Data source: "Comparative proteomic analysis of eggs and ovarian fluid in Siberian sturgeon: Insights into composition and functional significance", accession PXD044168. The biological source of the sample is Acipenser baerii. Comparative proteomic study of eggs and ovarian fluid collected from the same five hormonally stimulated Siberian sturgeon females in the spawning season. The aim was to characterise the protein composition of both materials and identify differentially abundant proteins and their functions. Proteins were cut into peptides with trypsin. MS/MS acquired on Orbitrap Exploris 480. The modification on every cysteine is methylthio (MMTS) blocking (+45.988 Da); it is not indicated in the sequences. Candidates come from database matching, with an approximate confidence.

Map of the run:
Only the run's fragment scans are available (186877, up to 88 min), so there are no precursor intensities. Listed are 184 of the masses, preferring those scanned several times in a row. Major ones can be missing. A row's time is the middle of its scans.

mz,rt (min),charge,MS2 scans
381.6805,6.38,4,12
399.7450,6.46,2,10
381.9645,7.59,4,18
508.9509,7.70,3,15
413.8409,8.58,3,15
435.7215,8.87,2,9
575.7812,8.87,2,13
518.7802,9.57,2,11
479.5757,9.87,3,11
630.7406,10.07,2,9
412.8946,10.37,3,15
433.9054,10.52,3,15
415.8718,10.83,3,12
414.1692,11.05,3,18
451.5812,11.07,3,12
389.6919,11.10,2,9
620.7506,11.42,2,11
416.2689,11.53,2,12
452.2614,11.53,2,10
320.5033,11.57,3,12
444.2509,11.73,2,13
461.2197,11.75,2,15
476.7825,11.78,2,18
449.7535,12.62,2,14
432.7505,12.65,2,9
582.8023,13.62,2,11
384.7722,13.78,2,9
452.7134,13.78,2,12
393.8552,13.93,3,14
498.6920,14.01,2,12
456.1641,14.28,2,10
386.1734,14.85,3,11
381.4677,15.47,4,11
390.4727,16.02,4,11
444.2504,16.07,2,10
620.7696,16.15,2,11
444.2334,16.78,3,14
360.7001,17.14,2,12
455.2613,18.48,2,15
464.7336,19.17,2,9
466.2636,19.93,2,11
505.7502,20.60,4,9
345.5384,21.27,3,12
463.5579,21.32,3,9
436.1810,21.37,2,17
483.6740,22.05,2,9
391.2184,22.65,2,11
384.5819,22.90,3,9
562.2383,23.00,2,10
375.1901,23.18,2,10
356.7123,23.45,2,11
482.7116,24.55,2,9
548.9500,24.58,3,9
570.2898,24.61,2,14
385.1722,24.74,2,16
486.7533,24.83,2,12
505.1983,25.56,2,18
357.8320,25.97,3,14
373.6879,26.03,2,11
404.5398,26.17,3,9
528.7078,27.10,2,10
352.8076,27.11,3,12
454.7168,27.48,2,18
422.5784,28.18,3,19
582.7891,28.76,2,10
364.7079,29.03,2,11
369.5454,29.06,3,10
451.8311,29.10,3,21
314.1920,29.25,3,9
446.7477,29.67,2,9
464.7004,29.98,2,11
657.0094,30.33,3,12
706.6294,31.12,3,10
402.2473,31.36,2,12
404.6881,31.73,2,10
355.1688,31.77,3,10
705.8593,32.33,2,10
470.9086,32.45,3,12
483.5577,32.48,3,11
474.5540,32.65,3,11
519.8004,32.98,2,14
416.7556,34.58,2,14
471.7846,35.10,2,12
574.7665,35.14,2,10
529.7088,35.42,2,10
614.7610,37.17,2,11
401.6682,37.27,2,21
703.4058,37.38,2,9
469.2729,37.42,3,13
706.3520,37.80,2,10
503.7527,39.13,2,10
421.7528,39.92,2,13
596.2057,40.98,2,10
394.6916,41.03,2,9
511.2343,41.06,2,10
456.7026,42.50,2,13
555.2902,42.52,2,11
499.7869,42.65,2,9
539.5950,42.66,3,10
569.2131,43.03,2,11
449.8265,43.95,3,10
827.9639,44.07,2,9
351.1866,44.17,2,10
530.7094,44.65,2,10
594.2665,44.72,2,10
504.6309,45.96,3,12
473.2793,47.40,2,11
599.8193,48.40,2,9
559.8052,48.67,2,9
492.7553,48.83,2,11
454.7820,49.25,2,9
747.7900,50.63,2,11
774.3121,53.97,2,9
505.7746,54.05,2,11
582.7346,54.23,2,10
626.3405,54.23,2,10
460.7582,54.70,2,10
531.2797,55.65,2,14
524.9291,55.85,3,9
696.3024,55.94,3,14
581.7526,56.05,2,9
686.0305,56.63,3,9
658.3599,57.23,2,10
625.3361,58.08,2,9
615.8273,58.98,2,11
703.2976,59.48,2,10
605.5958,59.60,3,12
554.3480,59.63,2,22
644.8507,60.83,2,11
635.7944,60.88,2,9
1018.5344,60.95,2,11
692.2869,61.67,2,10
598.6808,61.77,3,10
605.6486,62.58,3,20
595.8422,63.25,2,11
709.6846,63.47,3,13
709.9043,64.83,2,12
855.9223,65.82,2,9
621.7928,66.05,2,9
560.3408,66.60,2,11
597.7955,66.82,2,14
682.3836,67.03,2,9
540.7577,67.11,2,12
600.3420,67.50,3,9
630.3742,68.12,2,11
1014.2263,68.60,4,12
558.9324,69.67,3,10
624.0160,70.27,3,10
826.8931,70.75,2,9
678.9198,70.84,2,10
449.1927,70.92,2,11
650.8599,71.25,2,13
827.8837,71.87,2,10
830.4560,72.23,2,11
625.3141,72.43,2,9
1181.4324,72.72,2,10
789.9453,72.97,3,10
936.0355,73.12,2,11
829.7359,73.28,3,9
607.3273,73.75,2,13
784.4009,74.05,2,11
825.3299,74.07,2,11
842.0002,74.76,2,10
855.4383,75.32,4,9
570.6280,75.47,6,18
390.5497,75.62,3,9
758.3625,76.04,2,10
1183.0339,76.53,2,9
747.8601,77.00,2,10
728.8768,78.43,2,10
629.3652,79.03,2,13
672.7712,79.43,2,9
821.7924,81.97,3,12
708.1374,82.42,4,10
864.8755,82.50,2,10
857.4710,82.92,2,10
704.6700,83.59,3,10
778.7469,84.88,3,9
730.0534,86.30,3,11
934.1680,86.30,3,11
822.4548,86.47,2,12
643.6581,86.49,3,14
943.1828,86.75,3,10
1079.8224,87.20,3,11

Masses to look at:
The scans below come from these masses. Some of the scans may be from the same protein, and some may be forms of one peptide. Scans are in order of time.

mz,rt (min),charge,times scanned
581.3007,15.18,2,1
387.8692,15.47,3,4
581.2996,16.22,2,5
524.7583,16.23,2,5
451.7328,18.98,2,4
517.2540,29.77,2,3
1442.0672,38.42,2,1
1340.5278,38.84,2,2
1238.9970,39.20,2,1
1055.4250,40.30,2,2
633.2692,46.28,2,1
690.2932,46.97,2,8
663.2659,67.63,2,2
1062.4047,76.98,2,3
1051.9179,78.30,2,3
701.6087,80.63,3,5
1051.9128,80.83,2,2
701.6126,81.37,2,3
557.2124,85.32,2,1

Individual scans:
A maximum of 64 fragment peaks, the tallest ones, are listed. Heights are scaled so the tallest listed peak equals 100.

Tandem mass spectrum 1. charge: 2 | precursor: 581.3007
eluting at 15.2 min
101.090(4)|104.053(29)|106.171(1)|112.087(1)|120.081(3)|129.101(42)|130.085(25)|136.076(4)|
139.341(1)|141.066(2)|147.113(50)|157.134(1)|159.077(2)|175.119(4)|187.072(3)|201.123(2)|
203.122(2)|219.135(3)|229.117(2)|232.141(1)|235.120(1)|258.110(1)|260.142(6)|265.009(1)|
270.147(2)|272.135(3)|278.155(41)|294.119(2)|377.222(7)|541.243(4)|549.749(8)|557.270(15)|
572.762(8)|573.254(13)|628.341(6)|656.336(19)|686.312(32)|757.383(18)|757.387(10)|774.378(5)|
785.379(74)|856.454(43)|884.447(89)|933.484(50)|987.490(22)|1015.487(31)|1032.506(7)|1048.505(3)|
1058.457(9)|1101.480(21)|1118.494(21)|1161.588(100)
Suggested sequence: LDGRDEVVMK
Estimated confidence: secure, 99%
Competing matches: none
Protein: Riboflavin-binding protein (EOD39_6536, A0A444U9V3, Acipenser ruthenus)
Peak assignments:
- imm. M, 104.053
- imm. R-NH3, 112.087
- y1-H2O, 129.101
- y1-NH3, 130.085
- y1, 147.113
- a2, 201.123
- b2, 229.117
- y2-H2O, 260.142
- RD internal, 272.135
- y2, 278.155
- y3, 377.222
- b5, 557.270
- b6, 686.312
- a7, 757.383
- b7, 785.379
- a8, 856.454
- b8, 884.447
- y8, 933.484
- a9, 987.490
- b9, 1015.487
- y9, 1048.505
- prec, 1161.588

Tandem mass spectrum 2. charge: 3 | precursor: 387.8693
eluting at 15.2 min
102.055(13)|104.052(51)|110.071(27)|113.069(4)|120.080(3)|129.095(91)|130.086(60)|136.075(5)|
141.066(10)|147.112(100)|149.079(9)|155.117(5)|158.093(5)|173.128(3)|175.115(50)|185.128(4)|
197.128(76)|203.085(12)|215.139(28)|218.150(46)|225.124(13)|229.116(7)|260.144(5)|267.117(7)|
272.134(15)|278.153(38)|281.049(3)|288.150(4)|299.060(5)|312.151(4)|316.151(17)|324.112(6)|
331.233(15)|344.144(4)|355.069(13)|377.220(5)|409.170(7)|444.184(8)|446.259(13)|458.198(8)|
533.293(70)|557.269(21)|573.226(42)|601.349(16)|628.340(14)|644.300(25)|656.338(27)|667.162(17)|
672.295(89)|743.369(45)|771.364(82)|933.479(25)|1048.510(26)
Same neutral mass as scan 1, in a different charge state and at about the same time. Shared peaks include that scan's b2, b5, y1, y2, y3, y8 and y9.
Suggested sequence: LDGRDEVVMK
Estimated confidence: secure, 98%
Competing matches: none
Protein: Riboflavin-binding protein (EOD39_6536, A0A444U9V3, Acipenser ruthenus)
Peak assignments:
- imm. E, 102.055
- imm. M, 104.052
- y1-NH3, 130.086
- y1, 147.112
- b2, 229.116
- y2-H2O, 260.144
- y2, 278.153
- DEV internal, 344.144
- y3, 377.220
- DGRD internal, 444.184
- GRDE internal, 458.198
- b5, 557.269
- y8, 933.479
- y9, 1048.510

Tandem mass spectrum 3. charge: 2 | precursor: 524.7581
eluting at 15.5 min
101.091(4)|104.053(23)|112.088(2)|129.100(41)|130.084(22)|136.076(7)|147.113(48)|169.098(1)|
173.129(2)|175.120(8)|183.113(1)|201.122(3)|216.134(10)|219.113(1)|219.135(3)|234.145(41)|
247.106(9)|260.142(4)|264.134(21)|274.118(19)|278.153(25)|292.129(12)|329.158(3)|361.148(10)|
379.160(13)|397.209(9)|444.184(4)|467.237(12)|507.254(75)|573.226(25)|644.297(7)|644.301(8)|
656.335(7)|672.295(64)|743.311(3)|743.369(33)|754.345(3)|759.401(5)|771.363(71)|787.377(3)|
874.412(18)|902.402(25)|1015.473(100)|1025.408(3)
Compared with scan 2, the neutral mass is about 113.08 Da lighter. Recurring here: that scan's y1 and y2. Moved by the same mass: that scan's b5 to 444.184 (b4 here).
Suggested sequence: DGRDEVVMK
Estimated confidence: secure, 99%
Competing matches: none
Protein: Riboflavin-binding protein (EOD39_6536, A0A444U9V3, Acipenser ruthenus)
Peak assignments:
- imm. M, 104.053
- imm. R-NH3, 112.088
- y1-NH3, 130.084
- y1, 147.113
- y2-H2O, 260.142
- y2, 278.153
- b3, 329.158
- b4, 444.184
- b5, 573.226
- a6, 644.301
- b6, 672.295
- a7, 743.369
- b7, 771.363
- a8, 874.412
- b8, 902.402

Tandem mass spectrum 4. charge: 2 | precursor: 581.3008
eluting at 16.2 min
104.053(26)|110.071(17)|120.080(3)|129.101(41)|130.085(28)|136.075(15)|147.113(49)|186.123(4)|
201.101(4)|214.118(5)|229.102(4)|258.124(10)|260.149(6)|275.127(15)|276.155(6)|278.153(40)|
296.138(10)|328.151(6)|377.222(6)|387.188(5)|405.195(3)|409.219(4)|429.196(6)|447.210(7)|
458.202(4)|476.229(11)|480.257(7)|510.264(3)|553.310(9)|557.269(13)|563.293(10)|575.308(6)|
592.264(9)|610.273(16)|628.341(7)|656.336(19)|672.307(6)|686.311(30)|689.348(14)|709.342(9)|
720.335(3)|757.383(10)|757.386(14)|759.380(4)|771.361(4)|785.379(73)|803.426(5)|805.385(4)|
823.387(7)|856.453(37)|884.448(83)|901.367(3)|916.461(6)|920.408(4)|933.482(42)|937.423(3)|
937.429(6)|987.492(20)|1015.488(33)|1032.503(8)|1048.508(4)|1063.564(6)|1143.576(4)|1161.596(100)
Same precursor as scan 1. Recurring here: scan 1's b7, b8, b9, y1, y2, y3, y8 and y9.
Suggested sequence: LDGRDEVVMK
Estimated confidence: secure, 99%
Competing matches: none
Protein: Riboflavin-binding protein (EOD39_6536, A0A444U9V3, Acipenser ruthenus)
Peak assignments:
- imm. M, 104.053
- y1-H2O, 129.101
- y1-NH3, 130.085
- y1, 147.113
- y2, 278.153
- y3, 377.222
- GRDE internal, 458.202
- b5, 557.269
- b6, 686.311
- a7, 757.383
- b7, 785.379
- a8, 856.453
- b8, 884.448
- y8-NH3, 916.461
- y8, 933.482
- a9, 987.492
- b9, 1015.488
- y9, 1048.508
- prec, 1161.596
Probable co-eluting peptide: HHATYVNNLNVAEEK/3 at m/z 580.29, with b2 275.127, y2 276.155, y3 405.195, b4 447.210, y5 575.308, b5 610.273, y6 689.348, b6 709.342, b7 823.387, b8 937.429

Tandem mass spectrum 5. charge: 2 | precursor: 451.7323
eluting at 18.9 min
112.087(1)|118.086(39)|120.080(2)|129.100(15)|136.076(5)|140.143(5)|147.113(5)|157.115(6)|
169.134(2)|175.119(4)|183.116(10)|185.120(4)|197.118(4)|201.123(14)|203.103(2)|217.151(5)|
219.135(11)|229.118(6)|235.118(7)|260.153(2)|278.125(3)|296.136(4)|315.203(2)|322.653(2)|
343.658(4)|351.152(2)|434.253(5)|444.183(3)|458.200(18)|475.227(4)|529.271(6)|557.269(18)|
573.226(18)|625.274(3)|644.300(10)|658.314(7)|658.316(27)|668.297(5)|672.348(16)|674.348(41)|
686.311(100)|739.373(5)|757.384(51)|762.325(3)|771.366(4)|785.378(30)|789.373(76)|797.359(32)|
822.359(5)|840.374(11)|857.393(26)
Against scan 2, this peptide measures about 259.14 Da lighter. Recurring here: that scan's b2 and b5. Moved by the same mass: that scan's y3 to 118.086 (y1 here), y8 to 674.348 (y6 here), y9 to 789.373 (y7 here).
Suggested sequence: LDGRDEVV
Estimated confidence: secure, 99%
Competing matches: none
Protein: Riboflavin-binding protein (EOD39_6536, A0A444U9V3, Acipenser ruthenus)
Peak assignments:
- imm. R-NH3, 112.087
- y1, 118.086
- a2, 201.123
- b2, 229.118
- b6^2, 343.658
- DGRD internal, 444.183
- GRDE internal, 458.200
- a5, 529.271
- b5, 557.269
- a6, 658.316
- b6-H2O, 668.297
- y6, 674.348
- b6, 686.311
- a7, 757.384
- y7-H2O, 771.366
- b7, 785.378
- y7, 789.373

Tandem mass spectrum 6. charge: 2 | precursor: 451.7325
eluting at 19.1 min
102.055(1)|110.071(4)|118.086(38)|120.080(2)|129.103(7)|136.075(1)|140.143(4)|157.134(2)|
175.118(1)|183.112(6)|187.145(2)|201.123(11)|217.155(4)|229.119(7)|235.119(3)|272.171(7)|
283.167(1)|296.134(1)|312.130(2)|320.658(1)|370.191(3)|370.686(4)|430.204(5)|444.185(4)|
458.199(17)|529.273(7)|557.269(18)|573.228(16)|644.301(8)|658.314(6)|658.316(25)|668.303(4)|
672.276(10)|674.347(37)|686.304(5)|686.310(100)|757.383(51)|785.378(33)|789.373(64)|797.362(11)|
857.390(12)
Same precursor as scan 5 and at about the same time. Shared peaks include scan 5's b2, b5, b6, b7, y1, y6 and y7.
Suggested sequence: LDGRDEVV
Estimated confidence: secure, 98%
Competing matches: none
Protein: Riboflavin-binding protein (EOD39_6536, A0A444U9V3, Acipenser ruthenus)
Peak assignments:
- imm. E, 102.055
- y1, 118.086
- a2, 201.123
- y2, 217.155
- b2, 229.119
- DGRD internal, 444.185
- GRDE internal, 458.199
- a5, 529.273
- b5, 557.269
- a6, 658.316
- b6-H2O, 668.303
- y6, 674.347
- b6, 686.310
- a7, 757.383
- b7, 785.378
- y7, 789.373

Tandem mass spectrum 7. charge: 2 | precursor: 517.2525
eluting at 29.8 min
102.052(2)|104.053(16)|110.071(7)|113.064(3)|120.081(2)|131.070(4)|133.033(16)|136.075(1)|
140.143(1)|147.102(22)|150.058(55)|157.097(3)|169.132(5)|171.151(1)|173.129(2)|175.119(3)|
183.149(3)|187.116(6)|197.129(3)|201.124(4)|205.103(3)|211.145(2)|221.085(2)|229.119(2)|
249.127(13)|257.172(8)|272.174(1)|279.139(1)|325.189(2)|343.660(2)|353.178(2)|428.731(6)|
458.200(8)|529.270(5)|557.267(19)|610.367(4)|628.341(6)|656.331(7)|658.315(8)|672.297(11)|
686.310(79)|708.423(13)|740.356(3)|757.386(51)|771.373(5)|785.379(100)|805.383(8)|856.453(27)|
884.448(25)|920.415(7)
Compared with scan 2, the neutral mass is about 128.10 Da lighter. Shared peaks include that scan's b2 and b5. Moved by the same mass: that scan's y2 to 150.058 (y1 here), y3 to 249.127 (y2 here), y8 to 805.383 (y7 here), y9 to 920.415 (y8 here).
Suggested sequence: LDGRDEVVM
Estimated confidence: secure, 99%
Competing matches: none
Protein: Riboflavin-binding protein (EOD39_6536, A0A444U9V3, Acipenser ruthenus)
Peak assignments:
- imm. M, 104.053
- y1, 150.058
- a2, 201.124
- b2, 229.119
- y2, 249.127
- b5^2, 279.139
- b6^2, 343.660
- GRDE internal, 458.200
- a5, 529.270
- b5, 557.267
- a6, 658.315
- b6, 686.310
- a7, 757.386
- b7, 785.379
- y7, 805.383
- a8, 856.453
- b8, 884.448
- y8, 920.415

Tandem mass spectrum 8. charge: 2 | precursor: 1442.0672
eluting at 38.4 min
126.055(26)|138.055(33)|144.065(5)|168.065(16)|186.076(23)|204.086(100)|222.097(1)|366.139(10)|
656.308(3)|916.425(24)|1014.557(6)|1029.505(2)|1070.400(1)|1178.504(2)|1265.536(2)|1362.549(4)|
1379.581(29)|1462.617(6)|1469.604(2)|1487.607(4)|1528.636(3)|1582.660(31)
Suggested sequence: N(+1501.56)SCIPYSQMYK isolated at M+2
Estimated confidence: probable, 90%
Competing matches: none
Protein: Riboflavin-binding protein (EOD39_6536, A0A444U9V3, Acipenser ruthenus)
Peak assignments:
- HexNAc fragment oxonium, 138.055
- HexNAc fragment oxonium, 144.065
- HexNAc-2H2O oxonium, 168.065
- HexNAc-H2O oxonium, 186.076
- HexNAc oxonium, 204.086
- HexHexNAc oxonium, 366.139
- y5, 656.308
- y7, 916.425
- y8, 1029.505
- b9, 1070.400
- y9, 1178.504
- y10, 1265.536
- Y0, 1379.581
- Y1, 1582.660

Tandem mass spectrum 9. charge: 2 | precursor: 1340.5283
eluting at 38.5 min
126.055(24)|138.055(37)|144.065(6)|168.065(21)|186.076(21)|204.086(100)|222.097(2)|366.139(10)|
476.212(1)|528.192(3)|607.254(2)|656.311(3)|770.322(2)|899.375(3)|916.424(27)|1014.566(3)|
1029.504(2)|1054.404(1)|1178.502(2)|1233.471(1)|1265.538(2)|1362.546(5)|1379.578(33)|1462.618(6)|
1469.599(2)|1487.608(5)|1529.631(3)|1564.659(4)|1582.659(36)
Suggested sequence: N(+1298.48)SCIPYSQMYK isolated at M+2
Estimated confidence: probable, 90%
Competing matches: none
Protein: Riboflavin-binding protein (EOD39_6536, A0A444U9V3, Acipenser ruthenus)
Peak assignments:
- HexNAc fragment oxonium, 138.055
- HexNAc fragment oxonium, 144.065
- HexNAc-2H2O oxonium, 168.065
- HexNAc-H2O oxonium, 186.076
- HexNAc oxonium, 204.086
- HexHexNAc oxonium, 366.139
- PYSQ internal, 476.212
- Hex2HexNAc oxonium, 528.192
- PYSQM internal, 607.254
- y5, 656.311
- PYSQMY internal, 770.322
- y7, 916.424
- y8, 1029.504
- y9, 1178.502
- b10, 1233.471
- y10, 1265.538
- Y0, 1379.578
- Y1, 1582.659

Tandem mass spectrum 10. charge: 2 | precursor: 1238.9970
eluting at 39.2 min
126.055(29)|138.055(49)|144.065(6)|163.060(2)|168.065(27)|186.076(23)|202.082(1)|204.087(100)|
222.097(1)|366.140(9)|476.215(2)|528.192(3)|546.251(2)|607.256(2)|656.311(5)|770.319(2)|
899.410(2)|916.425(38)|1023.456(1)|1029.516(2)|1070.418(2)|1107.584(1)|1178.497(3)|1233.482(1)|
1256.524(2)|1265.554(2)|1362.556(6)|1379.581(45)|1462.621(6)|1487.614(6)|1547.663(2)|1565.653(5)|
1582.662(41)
Suggested sequence: N(+1095.40)SCIPYSQMYK isolated at M+2
Estimated confidence: probable, 90%
Competing matches: none
Protein: Riboflavin-binding protein (EOD39_6536, A0A444U9V3, Acipenser ruthenus)
Peak assignments:
- HexNAc fragment oxonium, 138.055
- HexNAc fragment oxonium, 144.065
- HexNAc-2H2O oxonium, 168.065
- HexNAc-H2O oxonium, 186.076
- b2, 202.082
- HexNAc oxonium, 204.087
- HexHexNAc oxonium, 366.140
- PYSQ internal, 476.215
- Hex2HexNAc oxonium, 528.192
- PYSQM internal, 607.256
- y5, 656.311
- PYSQMY internal, 770.319
- y7-NH3, 899.410
- y7, 916.425
- y8, 1029.516
- b9, 1070.418
- y9, 1178.497
- b10, 1233.482
- y10, 1265.554
- Y0, 1379.581
- Y1, 1582.662

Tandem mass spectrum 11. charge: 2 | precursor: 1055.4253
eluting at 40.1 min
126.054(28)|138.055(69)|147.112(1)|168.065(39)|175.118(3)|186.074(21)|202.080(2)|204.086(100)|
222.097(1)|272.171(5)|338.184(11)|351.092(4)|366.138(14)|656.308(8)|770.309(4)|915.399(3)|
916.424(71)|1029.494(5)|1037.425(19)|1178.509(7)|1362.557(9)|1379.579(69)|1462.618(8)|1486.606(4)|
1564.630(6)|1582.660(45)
Suggested sequence: N(+730.26)SCIPYSQMYK
Estimated confidence: probable, 90%
Competing matches: none
Protein: Riboflavin-binding protein (EOD39_6536, A0A444U9V3, Acipenser ruthenus)
Peak assignments:
- HexNAc fragment oxonium, 138.055
- y1, 147.112
- HexNAc-2H2O oxonium, 168.065
- HexNAc-H2O oxonium, 186.074
- b2, 202.080
- HexNAc oxonium, 204.086
- HexHexNAc oxonium, 366.138
- y5, 656.308
- y7, 916.424
- y8, 1029.494
- y9, 1178.509
- Y0, 1379.579
- Y1, 1582.660

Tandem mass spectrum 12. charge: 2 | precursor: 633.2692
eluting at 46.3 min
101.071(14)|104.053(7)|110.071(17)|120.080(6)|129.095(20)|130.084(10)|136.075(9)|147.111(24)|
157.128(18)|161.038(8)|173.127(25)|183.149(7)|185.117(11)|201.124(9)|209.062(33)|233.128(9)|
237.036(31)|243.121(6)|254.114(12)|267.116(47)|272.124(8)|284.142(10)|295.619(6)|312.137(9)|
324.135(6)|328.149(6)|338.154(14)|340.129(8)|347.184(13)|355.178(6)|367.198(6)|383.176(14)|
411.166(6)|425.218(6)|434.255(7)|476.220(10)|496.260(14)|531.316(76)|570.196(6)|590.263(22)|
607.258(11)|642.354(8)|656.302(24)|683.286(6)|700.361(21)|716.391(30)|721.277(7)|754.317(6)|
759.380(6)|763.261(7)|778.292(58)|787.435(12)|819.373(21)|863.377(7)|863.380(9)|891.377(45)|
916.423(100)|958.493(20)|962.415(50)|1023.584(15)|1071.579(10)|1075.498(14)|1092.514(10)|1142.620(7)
Suggested sequence: SCIPYSQMYK
Estimated confidence: secure, 99%
Competing matches: none
Protein: Riboflavin-binding protein (EOD39_6536, A0A444U9V3, Acipenser ruthenus)
Peak assignments:
- imm. Q, 101.071
- imm. M, 104.053
- y1-NH3, 130.084
- imm. Y, 136.075
- y1, 147.111
- b2, 237.036
- PYSQM internal, 607.258
- y5, 656.302
- y6, 819.373
- y7, 916.423

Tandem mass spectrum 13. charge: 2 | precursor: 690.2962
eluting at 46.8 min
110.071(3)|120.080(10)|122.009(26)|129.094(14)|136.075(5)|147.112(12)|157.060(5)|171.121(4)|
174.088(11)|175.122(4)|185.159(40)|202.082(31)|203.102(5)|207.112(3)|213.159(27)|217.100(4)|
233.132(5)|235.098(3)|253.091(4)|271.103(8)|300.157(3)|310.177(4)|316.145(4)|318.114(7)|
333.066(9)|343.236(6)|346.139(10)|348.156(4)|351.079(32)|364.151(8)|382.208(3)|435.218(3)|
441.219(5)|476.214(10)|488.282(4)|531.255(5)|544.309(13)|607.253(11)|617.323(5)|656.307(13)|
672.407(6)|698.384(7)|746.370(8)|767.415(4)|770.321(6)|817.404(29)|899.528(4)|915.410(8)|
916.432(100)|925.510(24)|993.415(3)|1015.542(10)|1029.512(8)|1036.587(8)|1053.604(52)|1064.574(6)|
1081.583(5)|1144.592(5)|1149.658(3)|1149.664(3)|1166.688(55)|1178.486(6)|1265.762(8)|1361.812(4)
Compared with scan 12, the neutral mass is about 114.05 Da heavier. Recurring here: that scan's y1, y5 and y7.
Suggested sequence: NSCIPYSQMYK
Estimated confidence: secure, 99%
Competing matches: none
Protein: Riboflavin-binding protein (EOD39_6536, A0A444U9V3, Acipenser ruthenus)
Peak assignments:
- imm. Y, 136.075
- y1, 147.112
- a2, 174.088
- b2, 202.082
- y2, 310.177
- b3-H2O, 333.066
- PYS internal, 348.156
- b3, 351.079
- y3, 441.219
- PYSQ internal, 476.214
- PYSQM internal, 607.253
- y5, 656.307
- PYSQMY internal, 770.321
- y7, 916.432
- y8, 1029.512
- y9, 1178.486
Probable co-eluting peptide: FSEVVAEEALER/2 at m/z 689.85, with b3 364.151, y4 488.282, y5 617.323, y6 746.370, y7 817.404, y9 1015.542

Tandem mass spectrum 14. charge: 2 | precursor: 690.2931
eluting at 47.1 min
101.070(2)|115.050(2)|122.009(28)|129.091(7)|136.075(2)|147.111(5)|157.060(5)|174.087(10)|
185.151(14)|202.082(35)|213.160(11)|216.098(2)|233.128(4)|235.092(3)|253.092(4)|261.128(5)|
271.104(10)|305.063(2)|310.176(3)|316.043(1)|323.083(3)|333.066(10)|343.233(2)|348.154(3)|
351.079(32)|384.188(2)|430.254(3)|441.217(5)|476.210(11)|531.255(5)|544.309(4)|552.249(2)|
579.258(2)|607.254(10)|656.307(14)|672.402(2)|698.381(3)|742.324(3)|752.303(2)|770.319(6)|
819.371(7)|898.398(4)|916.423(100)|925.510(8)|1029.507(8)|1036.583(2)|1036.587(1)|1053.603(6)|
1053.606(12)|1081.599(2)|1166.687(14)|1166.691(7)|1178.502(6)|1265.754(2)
The same precursor as scan 13 and at about the same time. Shared peaks include scan 13's b3, y1, y2, y3, y5, y7, y8 and y9.
Suggested sequence: NSCIPYSQMYK
Estimated confidence: secure, 99%
Competing matches: none
Protein: Riboflavin-binding protein (EOD39_6536, A0A444U9V3, Acipenser ruthenus)
Peak assignments:
- imm. Q, 101.070
- imm. Y, 136.075
- y1, 147.111
- a2, 174.087
- b2, 202.082
- SQ internal, 216.098
- y2, 310.176
- a3, 323.083
- b3-H2O, 333.066
- PYS internal, 348.154
- b3, 351.079
- y3, 441.217
- PYSQ internal, 476.210
- y4-NH3, 552.249
- PYSQM internal, 607.254
- y5, 656.307
- PYSQMY internal, 770.319
- y6, 819.371
- y7, 916.423
- y8, 1029.507
- y9, 1178.502

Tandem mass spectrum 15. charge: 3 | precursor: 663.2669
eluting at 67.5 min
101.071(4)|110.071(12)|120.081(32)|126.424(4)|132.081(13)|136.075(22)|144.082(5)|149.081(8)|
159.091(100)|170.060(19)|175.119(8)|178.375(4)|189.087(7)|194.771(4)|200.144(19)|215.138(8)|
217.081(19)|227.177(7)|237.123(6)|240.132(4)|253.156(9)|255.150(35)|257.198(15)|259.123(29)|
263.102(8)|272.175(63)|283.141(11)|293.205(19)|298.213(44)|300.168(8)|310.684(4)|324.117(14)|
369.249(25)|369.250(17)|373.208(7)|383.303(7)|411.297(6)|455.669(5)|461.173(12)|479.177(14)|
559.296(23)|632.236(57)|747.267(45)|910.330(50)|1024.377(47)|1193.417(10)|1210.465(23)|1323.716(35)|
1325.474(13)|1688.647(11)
Suggested sequence: WLTDFDWNYDGNHCR
Estimated confidence: secure, 99%
Competing matches: none
Protein: Riboflavin-binding protein (EOD39_6536, A0A444U9V3, Acipenser ruthenus)
Peak assignments:
- imm. H, 110.071
- imm. F, 120.081
- imm. Y, 136.075
- imm. W, 159.091
- y1, 175.119
- TD-CO internal, 189.087
- LT internal, 215.138
- TD internal, 217.081
- DF internal, 263.102
- a2, 272.175
- b2, 300.168
- y2, 324.117
- y7^2, 455.669
- y3, 461.173
- TDFD internal, 479.177
- y5, 632.236
- y6, 747.267
- y7, 910.330
- y8, 1024.377
- y9-NH3, 1193.417
- y9, 1210.465
- y10, 1325.474
- y13, 1688.647

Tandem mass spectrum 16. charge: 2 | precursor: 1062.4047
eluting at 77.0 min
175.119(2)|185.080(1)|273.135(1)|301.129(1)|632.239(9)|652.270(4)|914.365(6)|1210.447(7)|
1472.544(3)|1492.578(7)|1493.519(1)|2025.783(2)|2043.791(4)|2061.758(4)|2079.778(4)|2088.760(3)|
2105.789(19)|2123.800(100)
Suggested sequence: NWLTDFDWNYDGNHCR and a sodium ion in place of a proton (+21.982 Da), position not fixed by the fragments
Estimated confidence: uncertain, 40%
Competing matches: none
Protein: Riboflavin-binding protein (EOD39_6536, A0A444U9V3, Acipenser ruthenus), if the peptide is right
Peak assignments:
- y1, 175.119
- a2, 273.135
- b2, 301.129
- y5, 632.239
- b5, 652.270
- b7, 914.365
- y9, 1210.447
- y11, 1472.544
- b11, 1492.578
- prec, 2123.800

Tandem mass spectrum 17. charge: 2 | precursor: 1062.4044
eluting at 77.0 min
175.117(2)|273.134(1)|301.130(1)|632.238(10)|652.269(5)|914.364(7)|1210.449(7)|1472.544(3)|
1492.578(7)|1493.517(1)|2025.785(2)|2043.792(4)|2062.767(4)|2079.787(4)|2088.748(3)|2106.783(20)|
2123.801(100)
Suggested sequence: NWLTDFDWNYDGNHCR and a sodium ion in place of a proton (+21.982 Da), position not fixed by the fragments
Estimated confidence: uncertain, 40%
Competing matches: none
Protein: Riboflavin-binding protein (EOD39_6536, A0A444U9V3, Acipenser ruthenus), if the peptide is right
Peak assignments:
- y1, 175.117
- a2, 273.134
- b2, 301.130
- y5, 632.238
- b5, 652.269
- b7, 914.364
- y9, 1210.449
- y11, 1472.544
- b11, 1492.578
- prec, 2123.801

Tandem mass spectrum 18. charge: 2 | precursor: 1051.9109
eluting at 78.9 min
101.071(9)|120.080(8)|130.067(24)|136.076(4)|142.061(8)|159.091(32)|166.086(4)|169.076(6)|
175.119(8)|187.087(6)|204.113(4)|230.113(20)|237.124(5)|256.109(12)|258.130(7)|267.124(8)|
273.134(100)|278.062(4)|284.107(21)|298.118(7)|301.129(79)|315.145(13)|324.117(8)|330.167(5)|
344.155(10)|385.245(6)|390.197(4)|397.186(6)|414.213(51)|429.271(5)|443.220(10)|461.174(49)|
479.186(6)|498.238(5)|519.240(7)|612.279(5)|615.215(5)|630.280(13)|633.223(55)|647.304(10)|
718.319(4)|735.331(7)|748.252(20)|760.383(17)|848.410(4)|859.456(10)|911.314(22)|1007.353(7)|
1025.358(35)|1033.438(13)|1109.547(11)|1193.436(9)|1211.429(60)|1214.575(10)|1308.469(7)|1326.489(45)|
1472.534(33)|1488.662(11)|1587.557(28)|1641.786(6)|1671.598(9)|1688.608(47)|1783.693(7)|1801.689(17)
Compared with scan 15, the neutral mass is about 115.03 Da heavier. Recurring here: scan 15's y1, y2 and y3. Moved by the same mass: scan 15's y7 to 1025.358 (y8 here).
Suggested sequence: NWLTDFDWNYDGN(+0.98)HCR
Estimated confidence: secure, 98%
Competing matches: none
Protein: Riboflavin-binding protein (EOD39_6536, A0A444U9V3, Acipenser ruthenus)
Peak assignments:
- imm. F, 120.080
- imm. Y, 136.076
- imm. W, 159.091
- y1, 175.119
- a2, 273.134
- b2-NH3, 284.107
- b2, 301.129
- y2, 324.117
- LTD internal, 330.167
- b3-NH3, 397.186
- b3, 414.213
- y3, 461.174
- b4-NH3, 498.238
- b5-H2O, 612.279
- y5, 633.223
- y6, 748.252
- y7, 911.314
- y8-H2O, 1007.353
- y8, 1025.358
- y9-H2O, 1193.436
- y9, 1211.429
- y13-H2O, 1671.598

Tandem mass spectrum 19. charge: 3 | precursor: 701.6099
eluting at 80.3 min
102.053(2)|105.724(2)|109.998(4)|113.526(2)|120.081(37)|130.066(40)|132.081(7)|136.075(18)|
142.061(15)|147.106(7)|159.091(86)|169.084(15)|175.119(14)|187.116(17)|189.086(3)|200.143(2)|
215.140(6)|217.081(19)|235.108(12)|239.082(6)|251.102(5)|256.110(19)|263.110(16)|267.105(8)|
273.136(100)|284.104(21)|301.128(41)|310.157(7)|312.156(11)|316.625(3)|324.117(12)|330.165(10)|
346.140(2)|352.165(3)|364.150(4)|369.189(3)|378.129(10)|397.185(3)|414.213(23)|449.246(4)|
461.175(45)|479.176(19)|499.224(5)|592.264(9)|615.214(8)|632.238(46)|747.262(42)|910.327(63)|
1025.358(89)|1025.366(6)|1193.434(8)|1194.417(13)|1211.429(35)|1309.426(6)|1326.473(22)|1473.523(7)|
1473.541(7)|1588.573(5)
The same neutral mass as scan 18, in a different charge state. A modification may sit on another residue here, which would move the fragments between the two sites. Recurring here: scan 18's b2, b3, y1, y2, y3, y8 and y9.
Suggested sequence: NWLTDFDWN(+0.98)YDGNHCR
Estimated confidence: secure, 99%
Competing matches: none
Protein: Riboflavin-binding protein (EOD39_6536, A0A444U9V3, Acipenser ruthenus)
Peak assignments:
- imm. F, 120.081
- imm. Y, 136.075
- imm. W, 159.091
- y1, 175.119
- TD-CO internal, 189.086
- LT internal, 215.140
- TD internal, 217.081
- a2, 273.136
- b2-NH3, 284.104
- b2, 301.128
- LTD-H2O internal, 312.156
- y5^2, 316.625
- y2, 324.117
- LTD internal, 330.165
- TDF-H2O internal, 346.140
- TDF internal, 364.150
- DFD internal, 378.129
- b3-NH3, 397.185
- b3, 414.213
- y3, 461.175
- TDFD internal, 479.176
- y5-NH3, 615.214
- y5, 632.238
- y6, 747.262
- y7, 910.327
- y8, 1025.358
- y9-H2O, 1193.434
- y9-NH3, 1194.417
- y9, 1211.429
- y10-NH3, 1309.426
- y10, 1326.473
- y11, 1473.523
- y12, 1588.573

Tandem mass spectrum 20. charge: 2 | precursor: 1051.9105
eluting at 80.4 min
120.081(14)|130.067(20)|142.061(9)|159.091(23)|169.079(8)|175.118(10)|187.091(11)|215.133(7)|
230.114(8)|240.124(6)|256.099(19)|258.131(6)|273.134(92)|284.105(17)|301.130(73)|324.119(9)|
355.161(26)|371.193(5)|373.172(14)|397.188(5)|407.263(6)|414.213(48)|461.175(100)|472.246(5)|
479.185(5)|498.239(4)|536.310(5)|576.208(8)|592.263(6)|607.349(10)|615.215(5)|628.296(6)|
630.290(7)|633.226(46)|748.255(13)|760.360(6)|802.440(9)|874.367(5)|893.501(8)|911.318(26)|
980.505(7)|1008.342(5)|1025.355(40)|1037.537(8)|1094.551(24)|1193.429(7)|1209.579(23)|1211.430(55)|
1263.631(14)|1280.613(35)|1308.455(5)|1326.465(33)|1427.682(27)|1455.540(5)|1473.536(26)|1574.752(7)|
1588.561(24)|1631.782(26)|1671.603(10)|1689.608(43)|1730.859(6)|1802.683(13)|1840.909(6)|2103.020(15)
Same precursor as scan 18. The peaks in common include that scan's y1, y2, y3, y5, y6, y7, y8 and y9.
Suggested sequence: NWLTDFDWNYDGN(+0.98)HCR
Estimated confidence: secure, 99%
Competing matches: none
Protein: Riboflavin-binding protein (EOD39_6536, A0A444U9V3, Acipenser ruthenus)
Peak assignments:
- imm. F, 120.081
- imm. W, 159.091
- y1, 175.118
- a2, 273.134
- b2-NH3, 284.105
- b2, 301.130
- y2, 324.119
- b3-NH3, 397.188
- b3, 414.213
- y3, 461.175
- b4-NH3, 498.239
- y4, 576.208
- b5, 630.290
- y5, 633.226
- y6, 748.255
- b7-H2O, 874.367
- y7, 911.318
- y8-NH3, 1008.342
- y8, 1025.355
- y9-H2O, 1193.429
- y9, 1211.430
- y10-H2O, 1308.455
- y10, 1326.465
- y11-H2O, 1455.540
- y11, 1473.536
- y12, 1588.561
- y13-H2O, 1671.603
- y13, 1689.608
- y14, 1802.683

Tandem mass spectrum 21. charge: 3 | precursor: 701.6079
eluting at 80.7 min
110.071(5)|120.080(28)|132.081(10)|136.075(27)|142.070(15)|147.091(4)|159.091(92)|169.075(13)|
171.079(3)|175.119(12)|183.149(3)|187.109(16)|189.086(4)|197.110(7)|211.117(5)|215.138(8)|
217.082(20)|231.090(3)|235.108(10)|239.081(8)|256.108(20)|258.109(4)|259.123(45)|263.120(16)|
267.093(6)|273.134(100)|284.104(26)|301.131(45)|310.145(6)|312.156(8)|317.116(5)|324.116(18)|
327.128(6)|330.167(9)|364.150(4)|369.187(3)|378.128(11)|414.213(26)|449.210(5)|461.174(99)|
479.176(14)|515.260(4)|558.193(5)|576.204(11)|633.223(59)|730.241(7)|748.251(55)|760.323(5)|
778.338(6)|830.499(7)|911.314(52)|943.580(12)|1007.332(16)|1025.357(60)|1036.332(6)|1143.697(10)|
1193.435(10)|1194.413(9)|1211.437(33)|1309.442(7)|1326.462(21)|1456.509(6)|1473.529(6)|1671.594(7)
Same neutral mass as scan 20, in a different charge state and at about the same time. Shared peaks include that scan's y4, y5, y6, y7, y8, y9, y10 and y11.
Suggested sequence: NWLTDFDWNYDGN(+0.98)HCR
Estimated confidence: secure, 99%
Competing matches: none
Protein: Riboflavin-binding protein (EOD39_6536, A0A444U9V3, Acipenser ruthenus)
Peak assignments:
- imm. H, 110.071
- imm. F, 120.080
- imm. Y, 136.075
- imm. W, 159.091
- y1, 175.119
- TD-CO internal, 189.086
- LT internal, 215.138
- TD internal, 217.082
- y3^2, 231.090
- a2, 273.134
- b2-NH3, 284.104
- b2, 301.131
- LTD-H2O internal, 312.156
- y5^2, 317.116
- y2, 324.116
- LTD internal, 330.167
- TDF internal, 364.150
- DFD internal, 378.128
- b3, 414.213
- y3, 461.174
- TDFD internal, 479.176
- b4, 515.260
- y4-H2O, 558.193
- y4, 576.204
- y5, 633.223
- y6-H2O, 730.241
- y6, 748.251
- b6-NH3, 760.323
- y7, 911.314
- y8, 1025.357
- y9-H2O, 1193.435
- y9-NH3, 1194.413
- y9, 1211.437
- y10-NH3, 1309.442
- y10, 1326.462
- y11-NH3, 1456.509
- y11, 1473.529
- y13-H2O, 1671.594

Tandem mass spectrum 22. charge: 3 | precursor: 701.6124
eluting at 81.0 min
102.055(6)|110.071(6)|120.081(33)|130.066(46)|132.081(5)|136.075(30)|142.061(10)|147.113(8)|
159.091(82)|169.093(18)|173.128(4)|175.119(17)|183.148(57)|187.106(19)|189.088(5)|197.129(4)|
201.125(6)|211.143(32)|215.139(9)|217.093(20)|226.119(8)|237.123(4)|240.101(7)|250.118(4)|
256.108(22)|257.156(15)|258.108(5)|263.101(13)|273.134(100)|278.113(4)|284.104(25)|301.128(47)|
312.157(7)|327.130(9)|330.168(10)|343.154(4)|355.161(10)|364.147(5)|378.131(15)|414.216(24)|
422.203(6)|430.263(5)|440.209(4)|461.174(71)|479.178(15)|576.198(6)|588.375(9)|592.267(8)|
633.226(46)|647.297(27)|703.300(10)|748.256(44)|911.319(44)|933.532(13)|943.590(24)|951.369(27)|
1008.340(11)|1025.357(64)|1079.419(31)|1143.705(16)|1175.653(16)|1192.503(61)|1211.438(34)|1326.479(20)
Same precursor as scan 19. A modification may sit on another residue here, which would move the fragments between the two sites. Shared peaks include that scan's b2, b3, y1, y3, y8, y9 and y10.
Suggested sequence: NWLTDFDWNYDGN(+0.98)HCR
Estimated confidence: secure, 99%
Competing matches: none
Protein: Riboflavin-binding protein (EOD39_6536, A0A444U9V3, Acipenser ruthenus)
Peak assignments:
- imm. H, 110.071
- imm. F, 120.081
- imm. Y, 136.075
- imm. W, 159.091
- y1, 175.119
- LT-H2O internal, 197.129
- LT internal, 215.139
- NY-CO internal, 250.118
- DF internal, 263.101
- a2, 273.134
- NY internal, 278.113
- b2-NH3, 284.104
- b2, 301.128
- LTD-H2O internal, 312.157
- LTD internal, 330.168
- DFD internal, 378.131
- b3, 414.216
- y3, 461.174
- TDFD internal, 479.178
- y4, 576.198
- y5, 633.226
- y6, 748.256
- y7, 911.319
- y8-NH3, 1008.340
- y8, 1025.357
- b9, 1192.503
- y9, 1211.438
- y10, 1326.479

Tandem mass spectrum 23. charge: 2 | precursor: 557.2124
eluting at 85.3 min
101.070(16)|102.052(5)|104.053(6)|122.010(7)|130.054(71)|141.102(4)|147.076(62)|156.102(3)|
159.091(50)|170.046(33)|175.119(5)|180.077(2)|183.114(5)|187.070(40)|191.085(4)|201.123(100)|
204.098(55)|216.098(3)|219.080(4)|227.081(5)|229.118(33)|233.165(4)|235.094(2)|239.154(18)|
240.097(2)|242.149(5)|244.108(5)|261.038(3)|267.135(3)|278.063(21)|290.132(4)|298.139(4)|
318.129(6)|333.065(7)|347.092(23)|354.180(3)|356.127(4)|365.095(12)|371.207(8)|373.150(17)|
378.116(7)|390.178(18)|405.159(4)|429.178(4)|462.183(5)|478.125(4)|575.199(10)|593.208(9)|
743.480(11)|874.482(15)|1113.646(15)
Suggested sequence: DLCQSMWGQ
Estimated confidence: secure, 99%
Competing matches: none
Protein: Riboflavin-binding protein (EOD39_6536, A0A444U9V3, Acipenser ruthenus)
Peak assignments:
- imm. Q, 101.070
- imm. M, 104.053
- y1, 147.076
- imm. W, 159.091
- y2-NH3, 187.070
- SM-CO internal, 191.085
- a2, 201.123
- y2, 204.098
- QS internal, 216.098
- SM internal, 219.080
- b2, 229.118
- WG internal, 244.108
- CQ internal, 278.063
- MW-CO internal, 290.132
- MW internal, 318.129
- CQS internal, 365.095
- y3-NH3, 373.150
- b3, 378.116
- y3, 390.178
- SMW internal, 405.159
- SMWG internal, 462.183
- b5-H2O, 575.199
- b5, 593.208

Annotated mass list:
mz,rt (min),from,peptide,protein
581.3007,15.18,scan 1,LDGRDEVVMK,Riboflavin-binding protein (A0A444U9V3)
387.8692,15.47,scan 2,LDGRDEVVMK,Riboflavin-binding protein (A0A444U9V3)
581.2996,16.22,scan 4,LDGRDEVVMK,Riboflavin-binding protein (A0A444U9V3)
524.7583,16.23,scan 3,DGRDEVVMK,Riboflavin-binding protein (A0A444U9V3)
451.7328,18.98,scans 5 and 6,LDGRDEVV,Riboflavin-binding protein (A0A444U9V3)
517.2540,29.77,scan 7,LDGRDEVVM,Riboflavin-binding protein (A0A444U9V3)
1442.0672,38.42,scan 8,N(+1501.56)SCIPYSQMYK isolated at M+2,Riboflavin-binding protein (A0A444U9V3)
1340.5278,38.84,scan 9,N(+1298.48)SCIPYSQMYK isolated at M+2,Riboflavin-binding protein (A0A444U9V3)
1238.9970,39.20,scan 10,N(+1095.40)SCIPYSQMYK isolated at M+2,Riboflavin-binding protein (A0A444U9V3)
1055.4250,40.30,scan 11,N(+730.26)SCIPYSQMYK,Riboflavin-binding protein (A0A444U9V3)
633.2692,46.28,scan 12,SCIPYSQMYK,Riboflavin-binding protein (A0A444U9V3)
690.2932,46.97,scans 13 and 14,NSCIPYSQMYK,Riboflavin-binding protein (A0A444U9V3)
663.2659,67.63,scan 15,WLTDFDWNYDGNHCR,Riboflavin-binding protein (A0A444U9V3)
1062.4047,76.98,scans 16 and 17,"NWLTDFDWNYDGNHCR and a sodium ion in place of a proton (+21.982 Da), position not fixed by the fragments (only a guess)","Riboflavin-binding protein (A0A444U9V3), if the peptide is right"
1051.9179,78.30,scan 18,NWLTDFDWNYDGN(+0.98)HCR,Riboflavin-binding protein (A0A444U9V3)
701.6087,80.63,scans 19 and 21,NWLTDFDWN(+0.98)YDGNHCR,Riboflavin-binding protein (A0A444U9V3)
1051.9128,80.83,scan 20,NWLTDFDWNYDGN(+0.98)HCR,Riboflavin-binding protein (A0A444U9V3)
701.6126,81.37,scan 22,NWLTDFDWNYDGN(+0.98)HCR,Riboflavin-binding protein (A0A444U9V3)
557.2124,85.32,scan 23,DLCQSMWGQ,Riboflavin-binding protein (A0A444U9V3)

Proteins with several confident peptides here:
- Scans 1, 2, 3, 4, 5, 6, 7, 8, 9, 10, 11, 12, 13, 14, 15, 18, 19, 20, 21, 22 and 23: 9 peptides of Riboflavin-binding protein (EOD39_6536, A0A444U9V3, Acipenser ruthenus). These scans cover residues 135-161, 165-173 and 187-196 of its 587 residues. Scans 16 and 17 may belong here too.